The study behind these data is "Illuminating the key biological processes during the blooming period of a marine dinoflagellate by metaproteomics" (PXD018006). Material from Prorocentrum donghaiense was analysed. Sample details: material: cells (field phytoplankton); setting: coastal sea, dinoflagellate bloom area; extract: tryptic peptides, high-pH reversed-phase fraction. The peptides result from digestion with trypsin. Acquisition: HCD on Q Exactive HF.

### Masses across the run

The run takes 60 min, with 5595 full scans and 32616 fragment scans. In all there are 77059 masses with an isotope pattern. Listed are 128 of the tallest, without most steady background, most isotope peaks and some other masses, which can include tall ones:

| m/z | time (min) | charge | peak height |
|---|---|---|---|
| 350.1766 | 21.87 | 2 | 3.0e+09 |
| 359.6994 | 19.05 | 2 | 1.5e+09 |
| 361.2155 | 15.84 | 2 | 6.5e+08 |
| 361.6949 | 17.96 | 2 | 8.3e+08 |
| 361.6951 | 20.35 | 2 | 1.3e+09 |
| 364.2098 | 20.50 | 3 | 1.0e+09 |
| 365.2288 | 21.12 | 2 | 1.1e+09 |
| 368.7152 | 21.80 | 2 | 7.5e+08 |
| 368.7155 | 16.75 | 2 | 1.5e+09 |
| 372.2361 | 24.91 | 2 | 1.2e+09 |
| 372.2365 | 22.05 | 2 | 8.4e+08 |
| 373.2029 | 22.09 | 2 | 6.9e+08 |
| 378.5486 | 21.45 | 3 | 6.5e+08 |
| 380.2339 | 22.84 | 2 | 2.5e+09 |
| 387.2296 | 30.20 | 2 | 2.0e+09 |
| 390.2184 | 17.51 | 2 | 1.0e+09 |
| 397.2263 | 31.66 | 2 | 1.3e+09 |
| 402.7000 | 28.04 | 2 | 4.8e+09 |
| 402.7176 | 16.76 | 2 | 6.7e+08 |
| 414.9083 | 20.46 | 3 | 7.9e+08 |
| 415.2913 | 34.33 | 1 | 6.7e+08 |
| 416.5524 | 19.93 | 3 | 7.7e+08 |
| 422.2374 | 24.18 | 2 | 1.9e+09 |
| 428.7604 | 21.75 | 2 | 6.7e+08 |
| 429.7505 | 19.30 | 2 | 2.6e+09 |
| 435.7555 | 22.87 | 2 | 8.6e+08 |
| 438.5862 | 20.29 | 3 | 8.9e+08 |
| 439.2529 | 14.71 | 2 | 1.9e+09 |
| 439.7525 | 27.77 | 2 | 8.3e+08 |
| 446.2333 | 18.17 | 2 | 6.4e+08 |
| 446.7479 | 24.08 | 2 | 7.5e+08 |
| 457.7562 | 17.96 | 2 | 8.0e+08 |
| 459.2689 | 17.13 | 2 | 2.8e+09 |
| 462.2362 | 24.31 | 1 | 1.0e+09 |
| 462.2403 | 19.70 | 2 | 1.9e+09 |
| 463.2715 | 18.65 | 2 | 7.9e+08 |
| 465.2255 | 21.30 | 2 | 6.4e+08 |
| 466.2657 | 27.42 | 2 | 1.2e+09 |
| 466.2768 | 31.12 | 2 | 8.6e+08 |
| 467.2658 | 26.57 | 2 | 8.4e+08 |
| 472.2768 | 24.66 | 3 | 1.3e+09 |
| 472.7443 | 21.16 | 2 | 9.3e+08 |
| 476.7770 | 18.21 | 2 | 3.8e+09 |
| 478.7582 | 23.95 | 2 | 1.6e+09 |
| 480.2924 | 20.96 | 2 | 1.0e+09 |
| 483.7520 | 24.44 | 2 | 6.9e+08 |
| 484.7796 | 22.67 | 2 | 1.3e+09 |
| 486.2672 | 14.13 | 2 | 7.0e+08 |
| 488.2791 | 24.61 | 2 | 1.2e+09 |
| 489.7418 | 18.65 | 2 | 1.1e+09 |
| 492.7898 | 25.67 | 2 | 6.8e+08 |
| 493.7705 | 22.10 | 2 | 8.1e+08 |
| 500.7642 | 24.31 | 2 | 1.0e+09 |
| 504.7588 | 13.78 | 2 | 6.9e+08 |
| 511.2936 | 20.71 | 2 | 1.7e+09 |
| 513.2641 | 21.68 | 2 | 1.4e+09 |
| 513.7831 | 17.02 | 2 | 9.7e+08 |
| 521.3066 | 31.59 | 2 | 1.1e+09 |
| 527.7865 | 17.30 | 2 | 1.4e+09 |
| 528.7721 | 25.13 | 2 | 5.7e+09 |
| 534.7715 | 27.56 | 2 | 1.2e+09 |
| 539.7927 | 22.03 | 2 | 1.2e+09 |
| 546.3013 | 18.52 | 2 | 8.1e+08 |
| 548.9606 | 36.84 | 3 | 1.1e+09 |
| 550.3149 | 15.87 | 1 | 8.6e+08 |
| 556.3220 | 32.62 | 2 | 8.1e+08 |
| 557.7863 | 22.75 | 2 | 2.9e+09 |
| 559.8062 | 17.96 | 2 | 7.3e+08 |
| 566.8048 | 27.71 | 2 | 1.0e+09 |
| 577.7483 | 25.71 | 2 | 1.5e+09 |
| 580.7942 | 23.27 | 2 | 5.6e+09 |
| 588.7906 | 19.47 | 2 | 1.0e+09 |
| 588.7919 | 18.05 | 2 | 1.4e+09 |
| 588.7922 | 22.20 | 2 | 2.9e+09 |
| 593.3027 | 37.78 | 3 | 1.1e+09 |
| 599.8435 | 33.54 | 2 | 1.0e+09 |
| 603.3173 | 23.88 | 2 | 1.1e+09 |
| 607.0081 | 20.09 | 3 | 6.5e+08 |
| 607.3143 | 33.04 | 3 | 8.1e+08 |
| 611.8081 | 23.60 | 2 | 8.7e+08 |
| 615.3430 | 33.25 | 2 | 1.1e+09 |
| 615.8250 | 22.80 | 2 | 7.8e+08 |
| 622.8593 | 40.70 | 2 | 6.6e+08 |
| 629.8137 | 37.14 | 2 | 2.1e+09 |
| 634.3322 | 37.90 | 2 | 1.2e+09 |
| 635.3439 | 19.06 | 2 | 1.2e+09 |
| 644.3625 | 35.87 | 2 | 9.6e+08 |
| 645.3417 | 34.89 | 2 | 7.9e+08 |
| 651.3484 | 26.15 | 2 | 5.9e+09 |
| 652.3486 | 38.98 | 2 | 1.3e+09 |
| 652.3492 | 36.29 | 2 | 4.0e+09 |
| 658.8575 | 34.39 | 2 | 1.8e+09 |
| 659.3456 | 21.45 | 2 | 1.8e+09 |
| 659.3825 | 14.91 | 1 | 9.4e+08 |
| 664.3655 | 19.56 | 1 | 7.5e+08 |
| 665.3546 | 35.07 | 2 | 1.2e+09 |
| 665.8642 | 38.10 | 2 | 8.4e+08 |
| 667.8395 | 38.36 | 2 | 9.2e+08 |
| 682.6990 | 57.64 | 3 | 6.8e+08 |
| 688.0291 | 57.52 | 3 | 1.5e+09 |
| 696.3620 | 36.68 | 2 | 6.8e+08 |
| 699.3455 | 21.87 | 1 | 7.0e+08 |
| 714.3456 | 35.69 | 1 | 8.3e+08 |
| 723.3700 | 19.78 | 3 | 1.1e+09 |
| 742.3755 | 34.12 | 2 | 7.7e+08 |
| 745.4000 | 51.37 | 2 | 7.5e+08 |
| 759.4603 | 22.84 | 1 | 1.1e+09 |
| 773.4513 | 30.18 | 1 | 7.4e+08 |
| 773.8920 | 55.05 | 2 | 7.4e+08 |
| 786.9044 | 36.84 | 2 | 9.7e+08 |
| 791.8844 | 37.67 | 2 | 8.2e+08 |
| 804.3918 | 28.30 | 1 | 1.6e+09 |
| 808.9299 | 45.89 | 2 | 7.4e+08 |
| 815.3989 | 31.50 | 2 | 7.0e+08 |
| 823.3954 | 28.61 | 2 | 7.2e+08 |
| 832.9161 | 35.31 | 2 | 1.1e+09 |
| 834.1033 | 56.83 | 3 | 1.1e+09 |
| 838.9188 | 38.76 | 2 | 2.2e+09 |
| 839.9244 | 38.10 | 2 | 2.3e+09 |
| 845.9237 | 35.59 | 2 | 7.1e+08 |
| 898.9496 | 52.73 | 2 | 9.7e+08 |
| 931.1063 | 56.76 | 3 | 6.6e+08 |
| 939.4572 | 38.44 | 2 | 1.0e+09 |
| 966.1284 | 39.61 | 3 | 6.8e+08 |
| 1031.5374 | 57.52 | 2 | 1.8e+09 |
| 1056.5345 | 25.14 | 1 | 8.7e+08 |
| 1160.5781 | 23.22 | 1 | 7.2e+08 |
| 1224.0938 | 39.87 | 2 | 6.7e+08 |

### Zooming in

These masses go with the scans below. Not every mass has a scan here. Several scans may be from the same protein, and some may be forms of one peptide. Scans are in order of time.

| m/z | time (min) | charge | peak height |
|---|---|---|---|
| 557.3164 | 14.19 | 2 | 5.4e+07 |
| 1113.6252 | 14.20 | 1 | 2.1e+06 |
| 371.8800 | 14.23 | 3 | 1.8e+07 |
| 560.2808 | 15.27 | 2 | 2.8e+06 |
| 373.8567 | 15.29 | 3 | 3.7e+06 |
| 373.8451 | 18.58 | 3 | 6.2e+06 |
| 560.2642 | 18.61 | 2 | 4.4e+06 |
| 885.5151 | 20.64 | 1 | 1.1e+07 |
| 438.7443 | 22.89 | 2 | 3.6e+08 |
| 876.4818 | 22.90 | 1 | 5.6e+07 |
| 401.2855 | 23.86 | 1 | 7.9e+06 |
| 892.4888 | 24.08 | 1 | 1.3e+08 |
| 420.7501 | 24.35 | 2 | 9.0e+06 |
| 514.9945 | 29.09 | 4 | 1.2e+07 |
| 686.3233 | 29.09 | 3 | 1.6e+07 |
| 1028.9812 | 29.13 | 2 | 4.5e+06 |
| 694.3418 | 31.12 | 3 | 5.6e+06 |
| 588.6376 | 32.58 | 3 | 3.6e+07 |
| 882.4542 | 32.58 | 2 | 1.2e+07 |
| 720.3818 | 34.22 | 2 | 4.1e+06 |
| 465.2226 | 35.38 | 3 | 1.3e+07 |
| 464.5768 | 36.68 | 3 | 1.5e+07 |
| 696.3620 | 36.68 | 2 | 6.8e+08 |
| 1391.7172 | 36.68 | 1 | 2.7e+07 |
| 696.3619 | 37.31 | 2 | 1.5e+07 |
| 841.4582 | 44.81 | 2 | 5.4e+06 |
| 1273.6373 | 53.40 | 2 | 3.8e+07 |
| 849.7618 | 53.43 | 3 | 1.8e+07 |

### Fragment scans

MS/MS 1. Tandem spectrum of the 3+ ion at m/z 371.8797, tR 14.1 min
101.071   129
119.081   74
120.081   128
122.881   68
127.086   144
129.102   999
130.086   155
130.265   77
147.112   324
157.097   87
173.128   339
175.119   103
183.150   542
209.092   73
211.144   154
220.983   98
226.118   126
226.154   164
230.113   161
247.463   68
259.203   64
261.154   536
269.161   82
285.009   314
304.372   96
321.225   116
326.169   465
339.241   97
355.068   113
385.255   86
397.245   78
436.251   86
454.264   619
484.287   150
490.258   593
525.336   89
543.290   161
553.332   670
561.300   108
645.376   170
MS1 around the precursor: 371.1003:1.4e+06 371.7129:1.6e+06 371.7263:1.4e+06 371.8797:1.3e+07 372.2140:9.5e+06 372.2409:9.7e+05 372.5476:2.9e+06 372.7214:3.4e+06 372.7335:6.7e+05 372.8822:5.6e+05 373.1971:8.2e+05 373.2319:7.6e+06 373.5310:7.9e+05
Ranking:
#1 KPLDVATQNK - 0.99
Protein: Ankyrin repeat domain-containing protein (PCOR1329_LOCUS79571, A0ABN9XTP6, Prorocentrum cordatum)
Peak labels: Q immonium 101.071; y1-H2O 129.102; y1-NH3 130.086; y1 147.112; PL-CO internal 183.150; PL internal 211.144; b2 226.154; TQ internal 230.113; y2 261.154; b3-H2O 321.225; PLD internal 326.169; b3 339.241; b4-H2O 436.251; b4 454.264; y4 490.258; a5 525.336; y5-H2O 543.290; b5 553.332; y5 561.300

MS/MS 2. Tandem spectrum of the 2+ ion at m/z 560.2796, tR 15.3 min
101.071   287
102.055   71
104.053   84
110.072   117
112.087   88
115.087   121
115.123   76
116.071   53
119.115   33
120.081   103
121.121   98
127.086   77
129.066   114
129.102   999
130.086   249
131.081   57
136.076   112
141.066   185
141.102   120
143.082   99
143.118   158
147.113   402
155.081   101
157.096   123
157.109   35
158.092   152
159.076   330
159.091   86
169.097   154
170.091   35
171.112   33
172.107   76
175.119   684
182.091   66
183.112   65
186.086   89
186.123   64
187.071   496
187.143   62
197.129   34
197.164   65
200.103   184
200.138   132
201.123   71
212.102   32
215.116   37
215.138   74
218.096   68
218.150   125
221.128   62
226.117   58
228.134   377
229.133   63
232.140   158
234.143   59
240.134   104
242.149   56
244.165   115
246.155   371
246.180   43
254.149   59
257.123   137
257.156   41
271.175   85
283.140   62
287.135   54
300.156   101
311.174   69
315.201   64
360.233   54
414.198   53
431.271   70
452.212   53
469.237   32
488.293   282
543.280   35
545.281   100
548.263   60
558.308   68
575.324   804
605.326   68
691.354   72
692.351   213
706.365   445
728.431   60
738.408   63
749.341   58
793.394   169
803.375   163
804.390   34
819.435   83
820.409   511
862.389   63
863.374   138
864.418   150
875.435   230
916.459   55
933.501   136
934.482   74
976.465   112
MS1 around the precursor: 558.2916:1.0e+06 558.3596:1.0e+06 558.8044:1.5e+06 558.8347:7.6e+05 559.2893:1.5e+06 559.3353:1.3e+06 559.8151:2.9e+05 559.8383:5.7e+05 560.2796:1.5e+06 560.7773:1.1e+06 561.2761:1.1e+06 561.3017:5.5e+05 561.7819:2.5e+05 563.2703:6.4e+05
Ranking:
#1 GELNMSGAGKR - 0.99
Protein: Uncharacterized protein (PCOR1329_LOCUS63236, A0ABN9W341, Prorocentrum cordatum)
Peak labels: E immonium 102.055; M immonium 104.053; R-NH3 immonium 112.087; y1-H2O 157.109; y1-NH3 158.092; a2 159.076; y1 175.119; GAG internal 186.086; b2 187.071; b3 300.156; y3 360.233; b4 414.198; y4 431.271; y5 488.293; y6 575.324; y7 706.365; y8-NH3 803.375; y8 820.409; y9-NH3 916.459

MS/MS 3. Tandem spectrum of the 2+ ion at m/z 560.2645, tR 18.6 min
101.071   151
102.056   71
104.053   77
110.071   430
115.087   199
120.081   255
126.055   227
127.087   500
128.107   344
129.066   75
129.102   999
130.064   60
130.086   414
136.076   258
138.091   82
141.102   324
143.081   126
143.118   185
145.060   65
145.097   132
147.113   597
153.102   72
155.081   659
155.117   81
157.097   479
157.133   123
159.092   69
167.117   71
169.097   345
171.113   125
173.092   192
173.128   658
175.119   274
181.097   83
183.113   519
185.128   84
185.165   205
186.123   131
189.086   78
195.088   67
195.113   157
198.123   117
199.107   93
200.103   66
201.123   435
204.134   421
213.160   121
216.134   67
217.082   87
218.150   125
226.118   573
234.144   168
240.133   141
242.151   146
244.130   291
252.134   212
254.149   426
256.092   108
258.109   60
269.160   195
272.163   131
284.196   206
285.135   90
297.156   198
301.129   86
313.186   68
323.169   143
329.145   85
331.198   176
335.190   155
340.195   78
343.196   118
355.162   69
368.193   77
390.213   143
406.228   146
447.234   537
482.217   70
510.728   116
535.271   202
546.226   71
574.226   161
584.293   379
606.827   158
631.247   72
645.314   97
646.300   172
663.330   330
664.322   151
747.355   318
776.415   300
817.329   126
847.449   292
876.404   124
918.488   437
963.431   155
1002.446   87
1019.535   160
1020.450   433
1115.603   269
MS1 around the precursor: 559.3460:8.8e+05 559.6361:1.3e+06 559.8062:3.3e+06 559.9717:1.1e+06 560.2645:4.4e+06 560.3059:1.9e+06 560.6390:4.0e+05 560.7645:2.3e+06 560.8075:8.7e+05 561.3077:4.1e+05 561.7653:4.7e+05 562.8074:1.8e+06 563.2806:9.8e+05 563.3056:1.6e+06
Ranking:
#1 VGSEYHGWGK - 0.99
Protein: Chlorophyll a-b binding protein, chloroplastic (PCOR1329_LOCUS26622, A0ABN9S5I1, Prorocentrum cordatum)
Peak labels: E immonium 102.056; H immonium 110.071; a2 129.102; y1-NH3 130.086; Y immonium 136.076; y1 147.113; b2 157.097; W immonium 159.092; y2-H2O 186.123; y2 204.134; a3 216.134; b3-H2O 226.118; b3 244.130; GWG internal 301.129; b4-H2O 355.162; y3 390.213; y4 447.234; y8²⁺ 482.217; y9²⁺ 510.728; y5 584.293; y6 747.355; y7 876.404; y8 963.431; y9-H2O 1002.446; y9 1020.450

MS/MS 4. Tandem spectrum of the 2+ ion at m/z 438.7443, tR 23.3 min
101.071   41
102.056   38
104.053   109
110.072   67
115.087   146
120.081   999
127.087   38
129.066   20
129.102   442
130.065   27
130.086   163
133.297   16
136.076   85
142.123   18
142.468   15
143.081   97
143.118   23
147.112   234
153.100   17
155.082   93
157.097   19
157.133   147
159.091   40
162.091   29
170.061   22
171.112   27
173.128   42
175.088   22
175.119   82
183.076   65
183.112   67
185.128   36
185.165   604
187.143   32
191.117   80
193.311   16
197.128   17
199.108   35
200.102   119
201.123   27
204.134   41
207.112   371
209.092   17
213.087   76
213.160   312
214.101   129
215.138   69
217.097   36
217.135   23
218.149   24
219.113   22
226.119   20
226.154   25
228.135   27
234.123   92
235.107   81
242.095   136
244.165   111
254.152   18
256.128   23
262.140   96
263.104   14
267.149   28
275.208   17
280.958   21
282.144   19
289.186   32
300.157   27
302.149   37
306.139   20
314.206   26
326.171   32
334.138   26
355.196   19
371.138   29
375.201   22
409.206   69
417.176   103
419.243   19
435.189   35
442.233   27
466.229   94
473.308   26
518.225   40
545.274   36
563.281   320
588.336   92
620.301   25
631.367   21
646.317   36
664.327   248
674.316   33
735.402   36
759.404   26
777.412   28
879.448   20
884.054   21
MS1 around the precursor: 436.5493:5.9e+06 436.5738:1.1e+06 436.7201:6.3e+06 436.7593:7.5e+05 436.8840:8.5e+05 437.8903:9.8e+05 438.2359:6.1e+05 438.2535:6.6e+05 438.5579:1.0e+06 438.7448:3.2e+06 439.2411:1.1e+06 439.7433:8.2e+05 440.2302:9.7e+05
Ranking:
#1 VLTPGFDK - 0.99
Protein: PDZ domain-containing protein (PCOR1329_LOCUS24453, A0ABN9RWZ1, Prorocentrum cordatum)
Peak labels: F immonium 120.081; PG-CO internal 127.087; y1-H2O 129.102; y1-NH3 130.086; y1 147.112; PG internal 155.082; TP-CO internal 171.112; a2 185.165; LT-CO internal 187.143; LT-H2O internal 197.128; TP internal 199.108; b2 213.160; LT internal 215.138; FD-CO internal 235.107; TPG internal 256.128; y2 262.140; FD internal 263.104; y5²⁺ 282.144; PGF internal 302.149; b3 314.206; y3 409.206; PGFD internal 417.176; y4 466.229; y5-H2O 545.274; y5 563.281; y6-H2O 646.317; y6 664.327; y7-H2O 759.404; y7 777.412

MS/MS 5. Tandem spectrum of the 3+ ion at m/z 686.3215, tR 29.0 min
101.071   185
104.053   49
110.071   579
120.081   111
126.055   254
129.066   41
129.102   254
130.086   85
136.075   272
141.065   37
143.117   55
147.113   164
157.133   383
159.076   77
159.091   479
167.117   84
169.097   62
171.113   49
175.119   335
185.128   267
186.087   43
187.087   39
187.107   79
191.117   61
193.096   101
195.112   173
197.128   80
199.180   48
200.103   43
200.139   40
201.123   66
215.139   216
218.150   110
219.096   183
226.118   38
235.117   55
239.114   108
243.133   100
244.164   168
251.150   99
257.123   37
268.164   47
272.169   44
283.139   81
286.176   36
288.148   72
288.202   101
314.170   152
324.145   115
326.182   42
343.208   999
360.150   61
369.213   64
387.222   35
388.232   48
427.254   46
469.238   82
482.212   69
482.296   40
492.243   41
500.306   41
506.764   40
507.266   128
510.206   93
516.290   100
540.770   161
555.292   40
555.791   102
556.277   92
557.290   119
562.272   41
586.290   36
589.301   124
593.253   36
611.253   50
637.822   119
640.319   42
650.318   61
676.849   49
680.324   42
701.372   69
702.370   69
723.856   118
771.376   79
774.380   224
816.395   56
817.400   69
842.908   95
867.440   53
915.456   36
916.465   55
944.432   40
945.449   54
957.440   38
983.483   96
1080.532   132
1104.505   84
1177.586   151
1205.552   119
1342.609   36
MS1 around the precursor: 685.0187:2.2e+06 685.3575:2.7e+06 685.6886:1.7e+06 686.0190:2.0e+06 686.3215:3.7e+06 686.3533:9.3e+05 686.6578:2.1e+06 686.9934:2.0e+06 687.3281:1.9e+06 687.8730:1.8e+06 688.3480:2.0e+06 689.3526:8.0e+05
Ranking:
#1 DAWHTFADTQGGGVRDPAR - 0.90
Protein: Uncharacterized protein (PCOR1329_LOCUS56865, A0ABN9VFR3, Prorocentrum cordatum)
Peak labels: Q immonium 101.071; H immonium 110.071; F immonium 120.081; a2 159.076; W immonium 159.091; y1 175.119; y3-NH3 326.182; y3 343.208; a4 482.212; y10²⁺ 506.764; b4 510.206; y11²⁺ 557.290; y16³⁺ 562.272; b5 611.253; y13²⁺ 650.318; precursor-H2O³⁺ 680.324; y14²⁺ 723.856; y15²⁺ 774.380; y16²⁺ 842.908; y9-NH3 867.440

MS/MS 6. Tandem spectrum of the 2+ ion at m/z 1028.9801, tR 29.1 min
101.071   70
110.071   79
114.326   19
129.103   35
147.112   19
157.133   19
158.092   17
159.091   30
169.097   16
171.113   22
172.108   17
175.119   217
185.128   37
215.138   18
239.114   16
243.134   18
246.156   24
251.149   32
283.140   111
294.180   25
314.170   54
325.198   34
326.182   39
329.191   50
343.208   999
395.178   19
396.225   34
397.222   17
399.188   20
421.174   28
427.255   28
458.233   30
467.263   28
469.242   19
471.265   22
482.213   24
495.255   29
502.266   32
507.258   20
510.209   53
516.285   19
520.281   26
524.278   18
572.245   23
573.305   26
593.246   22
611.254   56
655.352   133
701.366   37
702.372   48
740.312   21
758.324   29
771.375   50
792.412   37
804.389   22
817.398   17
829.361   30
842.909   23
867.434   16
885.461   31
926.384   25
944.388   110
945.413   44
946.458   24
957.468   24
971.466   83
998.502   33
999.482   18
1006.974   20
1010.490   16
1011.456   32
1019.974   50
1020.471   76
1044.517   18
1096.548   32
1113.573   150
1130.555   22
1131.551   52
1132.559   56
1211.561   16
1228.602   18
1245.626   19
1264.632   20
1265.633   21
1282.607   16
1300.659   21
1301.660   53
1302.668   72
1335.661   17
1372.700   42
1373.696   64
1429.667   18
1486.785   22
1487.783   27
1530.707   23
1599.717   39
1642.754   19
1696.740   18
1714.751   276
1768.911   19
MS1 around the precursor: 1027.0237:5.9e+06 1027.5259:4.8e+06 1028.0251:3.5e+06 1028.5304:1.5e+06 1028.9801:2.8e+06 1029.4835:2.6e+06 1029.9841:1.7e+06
Same neutral mass as scan 5, in a different charge state and at about the same time. Shared peaks include scan 5's b4, b5, y1, y3 and y16²⁺.
Ranking:
#1 DAWHTFADTQGGGVRDPAR - 0.99
Protein: Uncharacterized protein (PCOR1329_LOCUS56865, A0ABN9VFR3, Prorocentrum cordatum)
Peak labels: Q immonium 101.071; H immonium 110.071; y1-NH3 158.092; W immonium 159.091; PA internal 169.097; y1 175.119; HT internal 239.114; y2 246.156; y3-H2O 325.198; y3-NH3 326.182; y3 343.208; y4 458.233; a4 482.213; b4 510.209; b5-H2O 593.246; b5 611.254; b6-H2O 740.312; b6 758.324; b7 829.361; y16²⁺ 842.909; y9-NH3 867.434; b8-H2O 926.384; b8 944.388; y18²⁺ 971.466; precursor-H2O²⁺ 1019.974; precursor-NH3²⁺ 1020.471; y11-NH3 1096.548; y11 1113.573; y12 1228.602; y13-NH3 1282.607; y14-NH3 1429.667; b15 1599.717; b16-H2O 1696.740; b16 1714.751

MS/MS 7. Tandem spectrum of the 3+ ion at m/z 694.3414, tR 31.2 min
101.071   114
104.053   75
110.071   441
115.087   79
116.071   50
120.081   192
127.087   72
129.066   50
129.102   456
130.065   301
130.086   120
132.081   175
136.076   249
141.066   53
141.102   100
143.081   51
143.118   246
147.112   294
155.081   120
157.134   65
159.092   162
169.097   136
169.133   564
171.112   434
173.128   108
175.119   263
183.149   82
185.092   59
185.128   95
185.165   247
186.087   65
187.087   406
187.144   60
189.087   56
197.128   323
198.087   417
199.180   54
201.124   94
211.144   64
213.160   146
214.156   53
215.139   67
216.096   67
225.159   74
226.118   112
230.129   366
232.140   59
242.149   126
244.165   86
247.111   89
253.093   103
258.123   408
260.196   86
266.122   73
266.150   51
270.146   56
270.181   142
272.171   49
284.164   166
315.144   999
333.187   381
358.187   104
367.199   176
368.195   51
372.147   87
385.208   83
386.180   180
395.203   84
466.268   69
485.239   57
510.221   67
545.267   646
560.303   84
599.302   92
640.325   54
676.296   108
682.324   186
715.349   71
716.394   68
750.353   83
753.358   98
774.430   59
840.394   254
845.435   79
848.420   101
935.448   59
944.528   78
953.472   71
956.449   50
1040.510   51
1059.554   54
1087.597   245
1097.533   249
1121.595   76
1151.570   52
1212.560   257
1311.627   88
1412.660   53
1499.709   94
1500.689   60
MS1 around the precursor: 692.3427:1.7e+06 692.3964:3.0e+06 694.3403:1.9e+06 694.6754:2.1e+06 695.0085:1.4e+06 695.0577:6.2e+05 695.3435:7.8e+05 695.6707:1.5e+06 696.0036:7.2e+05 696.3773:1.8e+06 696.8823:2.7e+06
Ranking:
#1 AWGAPVSTVDGSISAHPDTGR - 0.99
Protein: Alpha-L-glutamate ligase-related protein ATP-grasp domain-containing protein (PCOR1329_LOCUS35822, A0ABN9T5U9, Prorocentrum cordatum)
Peak labels: H immonium 110.071; W immonium 159.092; y1 175.119; y4-NH3²⁺ 216.096; GAP internal 226.118; a2 230.129; y2 232.140; b2 258.123; b3 315.144; y3 333.187; a4 358.187; PVST internal 385.208; b4 386.180; y5 545.267; PVSTVD internal 599.302; y6 682.324; y15²⁺ 750.353; y7 753.358; y8 840.394; y17²⁺ 848.420; y9 953.472; y10 1040.510; y11 1097.533; y12 1212.560; y13 1311.627; y14 1412.660; y15 1499.709

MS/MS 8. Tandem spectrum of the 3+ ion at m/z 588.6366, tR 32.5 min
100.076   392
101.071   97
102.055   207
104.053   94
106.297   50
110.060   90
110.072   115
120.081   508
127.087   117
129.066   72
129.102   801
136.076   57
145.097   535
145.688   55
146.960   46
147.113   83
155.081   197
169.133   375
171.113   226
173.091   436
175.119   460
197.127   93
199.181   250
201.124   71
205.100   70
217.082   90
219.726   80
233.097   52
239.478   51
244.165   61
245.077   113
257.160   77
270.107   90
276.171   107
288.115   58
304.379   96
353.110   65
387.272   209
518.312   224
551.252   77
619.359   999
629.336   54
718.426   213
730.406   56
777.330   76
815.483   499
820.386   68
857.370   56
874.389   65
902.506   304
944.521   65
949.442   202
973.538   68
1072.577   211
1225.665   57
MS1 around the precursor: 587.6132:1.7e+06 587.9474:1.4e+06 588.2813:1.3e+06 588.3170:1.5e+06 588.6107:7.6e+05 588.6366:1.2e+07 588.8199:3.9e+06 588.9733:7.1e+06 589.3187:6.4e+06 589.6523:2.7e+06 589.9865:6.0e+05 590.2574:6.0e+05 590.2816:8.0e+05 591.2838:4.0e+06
Ranking:
#1 ATDEFKQEPVTMIVR - 0.99
Protein: EIF3d (PCOR1329_LOCUS85606, A0ABN9YIQ7, Prorocentrum cordatum)
Peak labels: Q immonium 101.071; E immonium 102.055; M immonium 104.053; F immonium 120.081; a2 145.097; b2-H2O 155.081; PV-CO internal 169.133; b2 173.091; y1 175.119; PV internal 197.127; VT internal 201.124; TM-CO internal 205.100; TD internal 217.082; TM internal 233.097; DE internal 245.077; y2-NH3 257.160; b3-H2O 270.107; FK internal 276.171; b3 288.115; y3 387.272; y4 518.312; y5 619.359; y6 718.426; y7 815.483; b7 820.386; y8 944.521; y9 1072.577

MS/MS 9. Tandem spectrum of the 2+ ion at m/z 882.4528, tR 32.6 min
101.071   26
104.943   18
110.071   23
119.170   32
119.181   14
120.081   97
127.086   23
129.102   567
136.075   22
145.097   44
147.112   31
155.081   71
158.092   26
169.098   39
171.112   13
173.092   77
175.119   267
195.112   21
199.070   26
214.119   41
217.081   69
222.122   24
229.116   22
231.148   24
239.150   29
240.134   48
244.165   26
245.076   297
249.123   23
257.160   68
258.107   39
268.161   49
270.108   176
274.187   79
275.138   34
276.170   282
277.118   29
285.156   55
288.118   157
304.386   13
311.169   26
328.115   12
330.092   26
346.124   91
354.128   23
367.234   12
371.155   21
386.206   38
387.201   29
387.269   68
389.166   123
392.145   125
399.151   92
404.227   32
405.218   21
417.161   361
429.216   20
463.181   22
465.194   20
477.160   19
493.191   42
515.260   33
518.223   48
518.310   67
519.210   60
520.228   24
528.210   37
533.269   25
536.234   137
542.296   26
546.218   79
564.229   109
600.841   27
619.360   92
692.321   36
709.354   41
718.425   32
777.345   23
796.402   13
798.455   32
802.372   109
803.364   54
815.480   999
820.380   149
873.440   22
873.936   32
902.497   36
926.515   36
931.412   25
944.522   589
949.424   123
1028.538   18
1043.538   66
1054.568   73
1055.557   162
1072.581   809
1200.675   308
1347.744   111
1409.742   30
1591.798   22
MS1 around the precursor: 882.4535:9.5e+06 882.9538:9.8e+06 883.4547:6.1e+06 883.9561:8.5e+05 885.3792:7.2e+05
The same neutral mass as scan 8, at another charge and at about the same time. Shared peaks include that scan's y1, y3, y4, y5, y6, y7, y8 and y9.
Ranking:
#1 ATDEFKQEPVTMIVR - 0.99
Protein: EIF3d (PCOR1329_LOCUS85606, A0ABN9YIQ7, Prorocentrum cordatum)
Peak labels: Q immonium 101.071; F immonium 120.081; a2 145.097; b2-H2O 155.081; y1-NH3 158.092; b2 173.092; y1 175.119; TD-H2O internal 199.070; TD internal 217.081; DE internal 245.076; EF-CO internal 249.123; y2-NH3 257.160; QE internal 258.107; b3-H2O 270.108; y2 274.187; FK internal 276.170; EF internal 277.118; b3 288.118; TDE-H2O internal 328.115; TDE internal 346.124; y3 387.269; a4 389.166; DEF internal 392.145; b4-H2O 399.151; FKQ internal 404.227; b4 417.161; PVTM internal 429.216; TDEF internal 493.191; y4 518.310; EFKQ internal 533.269; a5 536.234; PVTMI internal 542.296; b5-H2O 546.218; b5 564.229; y10²⁺ 600.841; y5 619.360; b6 692.321; y6 718.425; y13²⁺ 796.402; y7-NH3 798.455; b7-H2O 802.372; y7 815.480; b7 820.380; precursor-H2O²⁺ 873.440; precursor-NH3²⁺ 873.936; y8-H2O 926.515; b8-H2O 931.412; y8 944.522; b8 949.424; y9-H2O 1054.568; y9-NH3 1055.557; y9 1072.581; y10 1200.675; y11 1347.744; y13 1591.798

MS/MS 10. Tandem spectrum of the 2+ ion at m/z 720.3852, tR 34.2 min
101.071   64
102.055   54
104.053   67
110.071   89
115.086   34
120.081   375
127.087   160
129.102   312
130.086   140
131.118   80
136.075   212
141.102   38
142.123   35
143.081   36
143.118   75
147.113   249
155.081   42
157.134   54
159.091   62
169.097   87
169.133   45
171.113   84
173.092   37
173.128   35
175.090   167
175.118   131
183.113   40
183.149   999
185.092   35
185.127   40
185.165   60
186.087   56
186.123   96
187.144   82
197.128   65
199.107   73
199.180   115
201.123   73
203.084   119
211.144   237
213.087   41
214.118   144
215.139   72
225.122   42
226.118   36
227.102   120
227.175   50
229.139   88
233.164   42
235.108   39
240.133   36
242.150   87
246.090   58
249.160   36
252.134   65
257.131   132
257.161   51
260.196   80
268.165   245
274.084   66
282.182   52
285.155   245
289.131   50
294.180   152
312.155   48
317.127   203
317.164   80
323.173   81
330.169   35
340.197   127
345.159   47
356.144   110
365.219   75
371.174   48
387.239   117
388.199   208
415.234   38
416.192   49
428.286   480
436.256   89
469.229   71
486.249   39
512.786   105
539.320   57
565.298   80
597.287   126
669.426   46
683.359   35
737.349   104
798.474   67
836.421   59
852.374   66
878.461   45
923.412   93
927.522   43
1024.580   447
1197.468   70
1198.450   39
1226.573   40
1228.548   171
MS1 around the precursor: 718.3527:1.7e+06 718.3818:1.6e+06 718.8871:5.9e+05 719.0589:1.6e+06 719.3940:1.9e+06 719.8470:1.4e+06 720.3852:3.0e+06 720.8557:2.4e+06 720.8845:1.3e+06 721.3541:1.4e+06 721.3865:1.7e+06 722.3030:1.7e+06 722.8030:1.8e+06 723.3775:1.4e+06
Ranking:
#1 AMGGVPEELQPALK - 0.99
Protein: Ankyrin repeat domain-containing protein (PCOR1329_LOCUS36207, A0ABN9T704, Prorocentrum cordatum)
Peak labels: Q immonium 101.071; E immonium 102.055; M immonium 104.053; y1-H2O 129.102; y1-NH3 130.086; y1 147.113; a2 175.090; b2 203.084; GGV internal 214.118; MGG internal 246.090; y2 260.196; PAL internal 282.182; a4 289.131; b4 317.127; MGGV internal 345.159; PEE internal 356.144; a5 388.199; b5 416.192; y4 428.286; PEEL internal 469.229; y9²⁺ 512.786; y5-NH3 539.320; PEELQ internal 597.287; y6 669.426; y7 798.474; y8 927.522

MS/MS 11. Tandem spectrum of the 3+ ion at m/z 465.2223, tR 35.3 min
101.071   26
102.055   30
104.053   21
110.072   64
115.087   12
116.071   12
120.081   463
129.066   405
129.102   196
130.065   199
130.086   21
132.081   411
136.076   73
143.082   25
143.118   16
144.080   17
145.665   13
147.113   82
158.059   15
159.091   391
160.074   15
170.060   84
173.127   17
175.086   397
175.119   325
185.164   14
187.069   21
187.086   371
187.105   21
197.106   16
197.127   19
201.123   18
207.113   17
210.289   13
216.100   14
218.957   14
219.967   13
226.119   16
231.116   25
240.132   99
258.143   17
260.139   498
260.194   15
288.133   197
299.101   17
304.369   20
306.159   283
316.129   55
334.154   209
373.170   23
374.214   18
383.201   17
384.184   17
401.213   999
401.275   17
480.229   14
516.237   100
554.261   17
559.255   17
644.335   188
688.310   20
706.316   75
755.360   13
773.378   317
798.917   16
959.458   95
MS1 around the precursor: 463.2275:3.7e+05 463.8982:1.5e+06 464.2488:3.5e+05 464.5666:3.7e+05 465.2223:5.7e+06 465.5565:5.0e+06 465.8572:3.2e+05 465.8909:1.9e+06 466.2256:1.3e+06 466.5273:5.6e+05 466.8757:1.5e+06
Ranking:
#1 TWFWEKDPER - 0.99
Protein: peptidylprolyl isomerase (PCOR1329_LOCUS19285, A0ABN9RBC1, Prorocentrum cordatum)
Peak labels: E immonium 102.055; F immonium 120.081; W immonium 159.091; y1 175.119; EK-H2O internal 240.132; EK internal 258.143; a2 260.139; b2 288.133; WF-CO internal 306.159; WE internal 316.129; WF internal 334.154; EKD internal 373.170; y3-H2O 383.201; y3-NH3 384.184; y3 401.213; y7²⁺ 480.229; y4 516.237; y5 644.335; y6-H2O 755.360; y6 773.378; y7 959.458

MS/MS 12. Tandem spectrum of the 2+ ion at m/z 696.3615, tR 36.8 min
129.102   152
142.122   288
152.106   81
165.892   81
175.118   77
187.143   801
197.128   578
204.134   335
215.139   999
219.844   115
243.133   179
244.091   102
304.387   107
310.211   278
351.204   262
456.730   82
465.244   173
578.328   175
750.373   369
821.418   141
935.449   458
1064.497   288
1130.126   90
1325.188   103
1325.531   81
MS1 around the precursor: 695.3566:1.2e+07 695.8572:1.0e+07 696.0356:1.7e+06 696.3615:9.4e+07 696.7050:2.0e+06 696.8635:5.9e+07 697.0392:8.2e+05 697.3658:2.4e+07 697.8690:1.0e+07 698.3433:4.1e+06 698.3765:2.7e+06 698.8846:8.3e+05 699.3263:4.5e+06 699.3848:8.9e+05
Ranking:
#1 LTLENAGDLNFGK - 0.99
Protein: Chlorophyll a-b binding protein, chloroplastic (PCOR1329_LOCUS26622, A0ABN9S5I1, Prorocentrum cordatum)
Peak labels: y1-H2O 129.102; a2 187.143; b2-H2O 197.128; y2 204.134; b2 215.139; LE internal 243.133; EN internal 244.091; b3-H2O 310.211; y3 351.204; y4 465.244; y5 578.328; y7 750.373; y8 821.418; y9 935.449; y10 1064.497

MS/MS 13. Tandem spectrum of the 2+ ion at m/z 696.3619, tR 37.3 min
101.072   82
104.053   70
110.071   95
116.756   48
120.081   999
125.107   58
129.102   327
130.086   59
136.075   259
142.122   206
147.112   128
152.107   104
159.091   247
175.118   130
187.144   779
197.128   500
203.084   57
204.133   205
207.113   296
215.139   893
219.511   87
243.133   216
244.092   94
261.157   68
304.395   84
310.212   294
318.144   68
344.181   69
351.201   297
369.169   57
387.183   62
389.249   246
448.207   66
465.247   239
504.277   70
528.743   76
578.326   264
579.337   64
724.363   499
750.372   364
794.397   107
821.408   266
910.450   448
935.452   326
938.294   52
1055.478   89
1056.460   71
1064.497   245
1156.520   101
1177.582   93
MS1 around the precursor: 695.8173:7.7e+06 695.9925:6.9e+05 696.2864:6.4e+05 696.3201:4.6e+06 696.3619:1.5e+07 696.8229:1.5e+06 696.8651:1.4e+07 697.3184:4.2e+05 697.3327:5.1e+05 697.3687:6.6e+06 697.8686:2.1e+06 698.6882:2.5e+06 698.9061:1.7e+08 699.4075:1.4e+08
Same precursor as scan 12. The peaks in common include scan 12's y2, y3, y4, y5, y7, y8, y9 and y10.
Ranking:
#1 LTLENAGDLNFGK - 0.99
Protein: Chlorophyll a-b binding protein, chloroplastic (PCOR1329_LOCUS26622, A0ABN9S5I1, Prorocentrum cordatum)
Peak labels: F immonium 120.081; y1-H2O 129.102; y1-NH3 130.086; y1 147.112; a2 187.144; b2-H2O 197.128; y2 204.133; b2 215.139; LE internal 243.133; EN internal 244.092; b3-H2O 310.212; TLE internal 344.181; y3 351.201; y4 465.247; y5 578.326; y7 750.372; y8 821.408; b9-NH3 910.450; y9 935.452; y10 1064.497; y11 1177.582

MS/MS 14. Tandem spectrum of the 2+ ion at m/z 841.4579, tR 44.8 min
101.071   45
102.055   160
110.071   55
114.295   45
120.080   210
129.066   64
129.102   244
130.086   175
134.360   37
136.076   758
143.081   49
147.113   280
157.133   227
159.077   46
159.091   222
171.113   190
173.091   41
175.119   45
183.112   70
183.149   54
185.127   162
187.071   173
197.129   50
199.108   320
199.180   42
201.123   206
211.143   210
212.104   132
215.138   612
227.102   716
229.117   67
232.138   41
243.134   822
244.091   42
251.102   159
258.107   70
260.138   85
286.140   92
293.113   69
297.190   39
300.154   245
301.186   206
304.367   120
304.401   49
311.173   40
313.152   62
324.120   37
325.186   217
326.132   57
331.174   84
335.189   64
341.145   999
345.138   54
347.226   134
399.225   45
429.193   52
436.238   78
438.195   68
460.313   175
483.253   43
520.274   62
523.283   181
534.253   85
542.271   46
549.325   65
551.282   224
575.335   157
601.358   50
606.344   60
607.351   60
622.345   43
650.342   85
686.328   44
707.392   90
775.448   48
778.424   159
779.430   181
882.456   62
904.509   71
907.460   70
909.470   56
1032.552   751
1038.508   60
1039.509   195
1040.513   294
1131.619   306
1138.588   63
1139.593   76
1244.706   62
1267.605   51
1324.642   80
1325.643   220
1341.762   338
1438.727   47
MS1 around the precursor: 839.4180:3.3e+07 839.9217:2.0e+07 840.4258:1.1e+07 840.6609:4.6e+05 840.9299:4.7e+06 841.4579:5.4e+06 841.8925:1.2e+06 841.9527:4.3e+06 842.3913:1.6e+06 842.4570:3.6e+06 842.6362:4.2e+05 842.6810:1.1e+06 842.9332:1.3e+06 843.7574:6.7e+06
Ranking:
#1 PENPLVGAESIDLSLK - 0.99
Protein: Uncharacterized protein (PCOR1329_LOCUS35078, A0ABN9T397, Prorocentrum cordatum)
Peak labels: E immonium 102.055; y1-H2O 129.102; y1-NH3 130.086; y1 147.113; a2 199.108; b2 227.102; GAE internal 258.107; a3 313.152; b3-NH3 324.120; NPL internal 325.186; b3 341.145; GAES internal 345.138; y3 347.226; b4 438.195; y4 460.313; a5 523.283; b5-NH3 534.253; b5 551.282; y5 575.335; b6 650.342; y7 775.448; b8 778.424; y8 904.509; b9 907.460; y10 1032.552; y11 1131.619; y12 1244.706; y13 1341.762

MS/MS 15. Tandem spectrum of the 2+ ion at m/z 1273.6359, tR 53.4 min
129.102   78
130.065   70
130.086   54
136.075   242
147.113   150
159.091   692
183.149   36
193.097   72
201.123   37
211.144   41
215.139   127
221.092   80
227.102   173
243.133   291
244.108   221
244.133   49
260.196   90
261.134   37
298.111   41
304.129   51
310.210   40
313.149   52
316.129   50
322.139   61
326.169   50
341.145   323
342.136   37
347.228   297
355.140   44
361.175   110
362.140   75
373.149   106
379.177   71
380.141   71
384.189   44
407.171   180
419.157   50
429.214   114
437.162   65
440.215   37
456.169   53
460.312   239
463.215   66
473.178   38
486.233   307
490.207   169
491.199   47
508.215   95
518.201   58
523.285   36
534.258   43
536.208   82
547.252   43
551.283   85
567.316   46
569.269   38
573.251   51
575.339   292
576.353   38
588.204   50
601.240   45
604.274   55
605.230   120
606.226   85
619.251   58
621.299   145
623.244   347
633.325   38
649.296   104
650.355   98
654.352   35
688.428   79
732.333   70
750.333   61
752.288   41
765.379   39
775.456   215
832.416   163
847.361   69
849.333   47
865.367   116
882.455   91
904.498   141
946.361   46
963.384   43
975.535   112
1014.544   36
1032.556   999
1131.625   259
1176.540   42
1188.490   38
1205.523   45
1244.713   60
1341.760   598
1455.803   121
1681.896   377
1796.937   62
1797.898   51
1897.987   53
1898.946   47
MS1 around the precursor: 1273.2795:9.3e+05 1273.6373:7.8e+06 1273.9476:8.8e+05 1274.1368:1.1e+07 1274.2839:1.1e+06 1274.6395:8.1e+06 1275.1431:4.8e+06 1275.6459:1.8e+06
Compared with scan 14, this peptide measures about 864.36 Da heavier. The peaks in common include that scan's y4, y5, y7, y8, y10, y11, y12 and y13.
Ranking:
#1 IEWGYTDPENPLVGAESIDLSLK - 0.99
Protein: Uncharacterized protein (PCOR1329_LOCUS35078, A0ABN9T397, Prorocentrum cordatum)
Peak labels: y1-H2O 129.102; y1-NH3 130.086; Y immonium 136.075; y1 147.113; W immonium 159.091; PL-CO internal 183.149; GY-CO internal 193.097; SI internal 201.123; PL internal 211.144; a2 215.139; GY internal 221.092; PE internal 227.102; b2 243.133; WG internal 244.108; y2 260.196; GYT-H2O internal 304.129; PLV internal 310.210; EW internal 316.129; GYT internal 322.139; PEN internal 341.145; y3 347.228; EWG-H2O internal 355.140; EWG internal 373.149; WGY internal 407.171; b3 429.214; GYTD internal 437.162; DPEN internal 456.169; y4 460.312; b4 486.233; WGYT internal 508.215; PENPL internal 551.283; PLVGAE internal 567.316; y5 575.339; a5 621.299; b5 649.296; y6 688.428; b6-H2O 732.333; y7 775.456; b7-H2O 847.361; b7 865.367; y8 904.498; y9 975.535; y10-H2O 1014.544; y10 1032.556; y11 1131.625; b10-NH3 1188.490; y12 1244.713; y13 1341.760; y14 1455.803; y16 1681.896; y17 1796.937; y18 1897.987

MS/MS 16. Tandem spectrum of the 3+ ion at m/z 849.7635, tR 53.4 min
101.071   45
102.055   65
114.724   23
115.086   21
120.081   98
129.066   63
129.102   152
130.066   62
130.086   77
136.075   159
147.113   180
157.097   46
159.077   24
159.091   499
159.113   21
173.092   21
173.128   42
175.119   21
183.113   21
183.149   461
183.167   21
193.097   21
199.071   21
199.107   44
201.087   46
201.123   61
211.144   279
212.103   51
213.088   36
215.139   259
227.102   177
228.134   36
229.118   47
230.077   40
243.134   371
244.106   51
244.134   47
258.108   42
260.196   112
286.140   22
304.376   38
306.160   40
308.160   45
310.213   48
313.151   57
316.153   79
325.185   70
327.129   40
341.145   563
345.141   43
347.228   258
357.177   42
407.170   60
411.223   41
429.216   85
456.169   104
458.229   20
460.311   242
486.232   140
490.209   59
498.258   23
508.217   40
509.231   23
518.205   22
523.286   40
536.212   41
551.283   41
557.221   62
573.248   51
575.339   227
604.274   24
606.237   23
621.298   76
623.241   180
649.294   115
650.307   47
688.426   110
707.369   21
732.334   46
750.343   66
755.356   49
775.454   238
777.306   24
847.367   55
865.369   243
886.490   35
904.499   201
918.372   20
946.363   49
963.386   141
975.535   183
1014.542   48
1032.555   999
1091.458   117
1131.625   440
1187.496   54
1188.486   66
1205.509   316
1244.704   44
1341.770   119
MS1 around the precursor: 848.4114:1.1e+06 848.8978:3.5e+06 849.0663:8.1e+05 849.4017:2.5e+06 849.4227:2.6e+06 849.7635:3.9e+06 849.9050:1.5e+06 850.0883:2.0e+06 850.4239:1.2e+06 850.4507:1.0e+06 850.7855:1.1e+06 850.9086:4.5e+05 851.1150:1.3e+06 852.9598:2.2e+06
Ranking:
#1 IEWGYTDPENPLVGAESIDLSLK as its M+1 isotope - 0.99
Protein: Uncharacterized protein (PCOR1329_LOCUS35078, A0ABN9T397, Prorocentrum cordatum)
Peak labels: GA-CO internal 101.071; E immonium 102.055; GA internal 129.066; y1-H2O 129.102; y1-NH3 130.086; Y immonium 136.075; y1 147.113; VG internal 157.097; W immonium 159.091; AE-CO internal 173.092; SI-CO internal 173.128; SI-H2O internal 183.113; PL-CO internal 183.149; PE-CO internal 199.107; AE internal 201.087; SI internal 201.123; PL internal 211.144; NP internal 212.103; DP internal 213.088; a2 215.139; PE internal 227.102; VGA internal 228.134; ID internal 229.118; b2 243.134; WG internal 244.106; GAE internal 258.108; y2 260.196; PLV internal 310.213; NPL internal 325.185; PEN internal 341.145; GAES internal 345.141; y3 347.228; VGAE internal 357.177; WGY internal 407.170; b3 429.216; DPEN internal 456.169; y4 460.311; b4 486.232; WGYT internal 508.217; EWGY internal 536.212; PENPL internal 551.283; y5 575.339; a5 621.298; b5 649.294; y6 688.426; b6-H2O 732.334; b6 750.343; y7 775.454; b7-H2O 847.367; b7 865.369; y8-H2O 886.490; y8 904.499; y9 975.535; y10-H2O 1014.542; y10 1032.555; b9 1091.458; y11 1131.625; b10-H2O 1187.496; b10-NH3 1188.486; b10 1205.509; y12 1244.704; y13 1341.770

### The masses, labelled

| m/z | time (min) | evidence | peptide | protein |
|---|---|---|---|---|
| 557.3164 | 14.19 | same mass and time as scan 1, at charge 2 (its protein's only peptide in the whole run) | KPLDVATQNK | Ankyrin repeat domain-containing protein (A0ABN9XTP6) (rests on one peptide) |
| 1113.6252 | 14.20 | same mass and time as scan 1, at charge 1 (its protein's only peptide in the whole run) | KPLDVATQNK | Ankyrin repeat domain-containing protein (A0ABN9XTP6) (rests on one peptide) |
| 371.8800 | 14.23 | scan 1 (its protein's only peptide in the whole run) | KPLDVATQNK | Ankyrin repeat domain-containing protein (A0ABN9XTP6) (rests on one peptide) |
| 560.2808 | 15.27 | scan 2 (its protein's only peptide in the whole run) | GELNMSGAGKR | Uncharacterized protein (A0ABN9W341) (rests on one peptide) |
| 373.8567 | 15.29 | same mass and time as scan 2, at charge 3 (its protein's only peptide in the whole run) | GELNMSGAGKR | Uncharacterized protein (A0ABN9W341) (rests on one peptide) |
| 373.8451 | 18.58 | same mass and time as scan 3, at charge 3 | VGSEYHGWGK | Chlorophyll a-b binding protein, chloroplastic (A0ABN9S5I1) |
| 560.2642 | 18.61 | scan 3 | VGSEYHGWGK | Chlorophyll a-b binding protein, chloroplastic (A0ABN9S5I1) |
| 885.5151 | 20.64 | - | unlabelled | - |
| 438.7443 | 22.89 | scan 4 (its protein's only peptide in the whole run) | VLTPGFDK | PDZ domain-containing protein (A0ABN9RWZ1) (rests on one peptide) |
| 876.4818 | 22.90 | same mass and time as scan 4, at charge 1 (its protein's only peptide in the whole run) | VLTPGFDK | PDZ domain-containing protein (A0ABN9RWZ1) (rests on one peptide) |
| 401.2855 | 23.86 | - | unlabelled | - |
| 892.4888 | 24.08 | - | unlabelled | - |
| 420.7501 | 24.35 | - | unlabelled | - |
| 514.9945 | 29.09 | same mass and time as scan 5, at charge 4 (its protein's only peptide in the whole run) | DAWHTFADTQGGGVRDPAR | Uncharacterized protein (A0ABN9VFR3) (rests on one peptide) |
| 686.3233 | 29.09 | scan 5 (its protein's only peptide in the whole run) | DAWHTFADTQGGGVRDPAR | Uncharacterized protein (A0ABN9VFR3) (rests on one peptide) |
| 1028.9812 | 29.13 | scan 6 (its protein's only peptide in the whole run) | DAWHTFADTQGGGVRDPAR | Uncharacterized protein (A0ABN9VFR3) (rests on one peptide) |
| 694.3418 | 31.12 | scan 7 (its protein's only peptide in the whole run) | AWGAPVSTVDGSISAHPDTGR | Alpha-L-glutamate ligase-related protein ATP-grasp domain-containing protein (A0ABN9T5U9) (rests on one peptide) |
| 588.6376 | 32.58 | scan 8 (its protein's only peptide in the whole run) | ATDEFKQEPVTMIVR | EIF3d (A0ABN9YIQ7) (rests on one peptide) |
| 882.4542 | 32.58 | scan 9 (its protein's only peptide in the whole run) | ATDEFKQEPVTMIVR | EIF3d (A0ABN9YIQ7) (rests on one peptide) |
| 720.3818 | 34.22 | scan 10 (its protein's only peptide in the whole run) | AMGGVPEELQPALK | Ankyrin repeat domain-containing protein (A0ABN9T704) (rests on one peptide) |
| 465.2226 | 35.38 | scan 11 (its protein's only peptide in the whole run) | TWFWEKDPER | peptidylprolyl isomerase (A0ABN9RBC1) (rests on one peptide) |
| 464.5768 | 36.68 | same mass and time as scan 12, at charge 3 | LTLENAGDLNFGK | Chlorophyll a-b binding protein, chloroplastic (A0ABN9S5I1) |
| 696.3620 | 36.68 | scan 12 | LTLENAGDLNFGK | Chlorophyll a-b binding protein, chloroplastic (A0ABN9S5I1) |
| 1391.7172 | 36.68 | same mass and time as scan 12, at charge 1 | LTLENAGDLNFGK | Chlorophyll a-b binding protein, chloroplastic (A0ABN9S5I1) |
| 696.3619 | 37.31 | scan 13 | LTLENAGDLNFGK | Chlorophyll a-b binding protein, chloroplastic (A0ABN9S5I1) |
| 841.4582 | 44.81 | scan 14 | PENPLVGAESIDLSLK | Uncharacterized protein (A0ABN9T397) |
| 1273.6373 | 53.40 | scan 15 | IEWGYTDPENPLVGAESIDLSLK | Uncharacterized protein (A0ABN9T397) |
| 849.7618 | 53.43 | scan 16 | IEWGYTDPENPLVGAESIDLSLK as its M+1 isotope | Uncharacterized protein (A0ABN9T397) |

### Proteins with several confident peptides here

- Scans 3, 12 and 13: 2 peptides of Chlorophyll a-b binding protein, chloroplastic (PCOR1329_LOCUS26622, A0ABN9S5I1, Prorocentrum cordatum). These scans cover residues 94-103 and 202-214 of its 222 residues.
- Scans 14, 15 and 16: 2 peptides of Uncharacterized protein (PCOR1329_LOCUS35078, A0ABN9T397, Prorocentrum cordatum). These scans cover residues 209-231 of its 242 residues.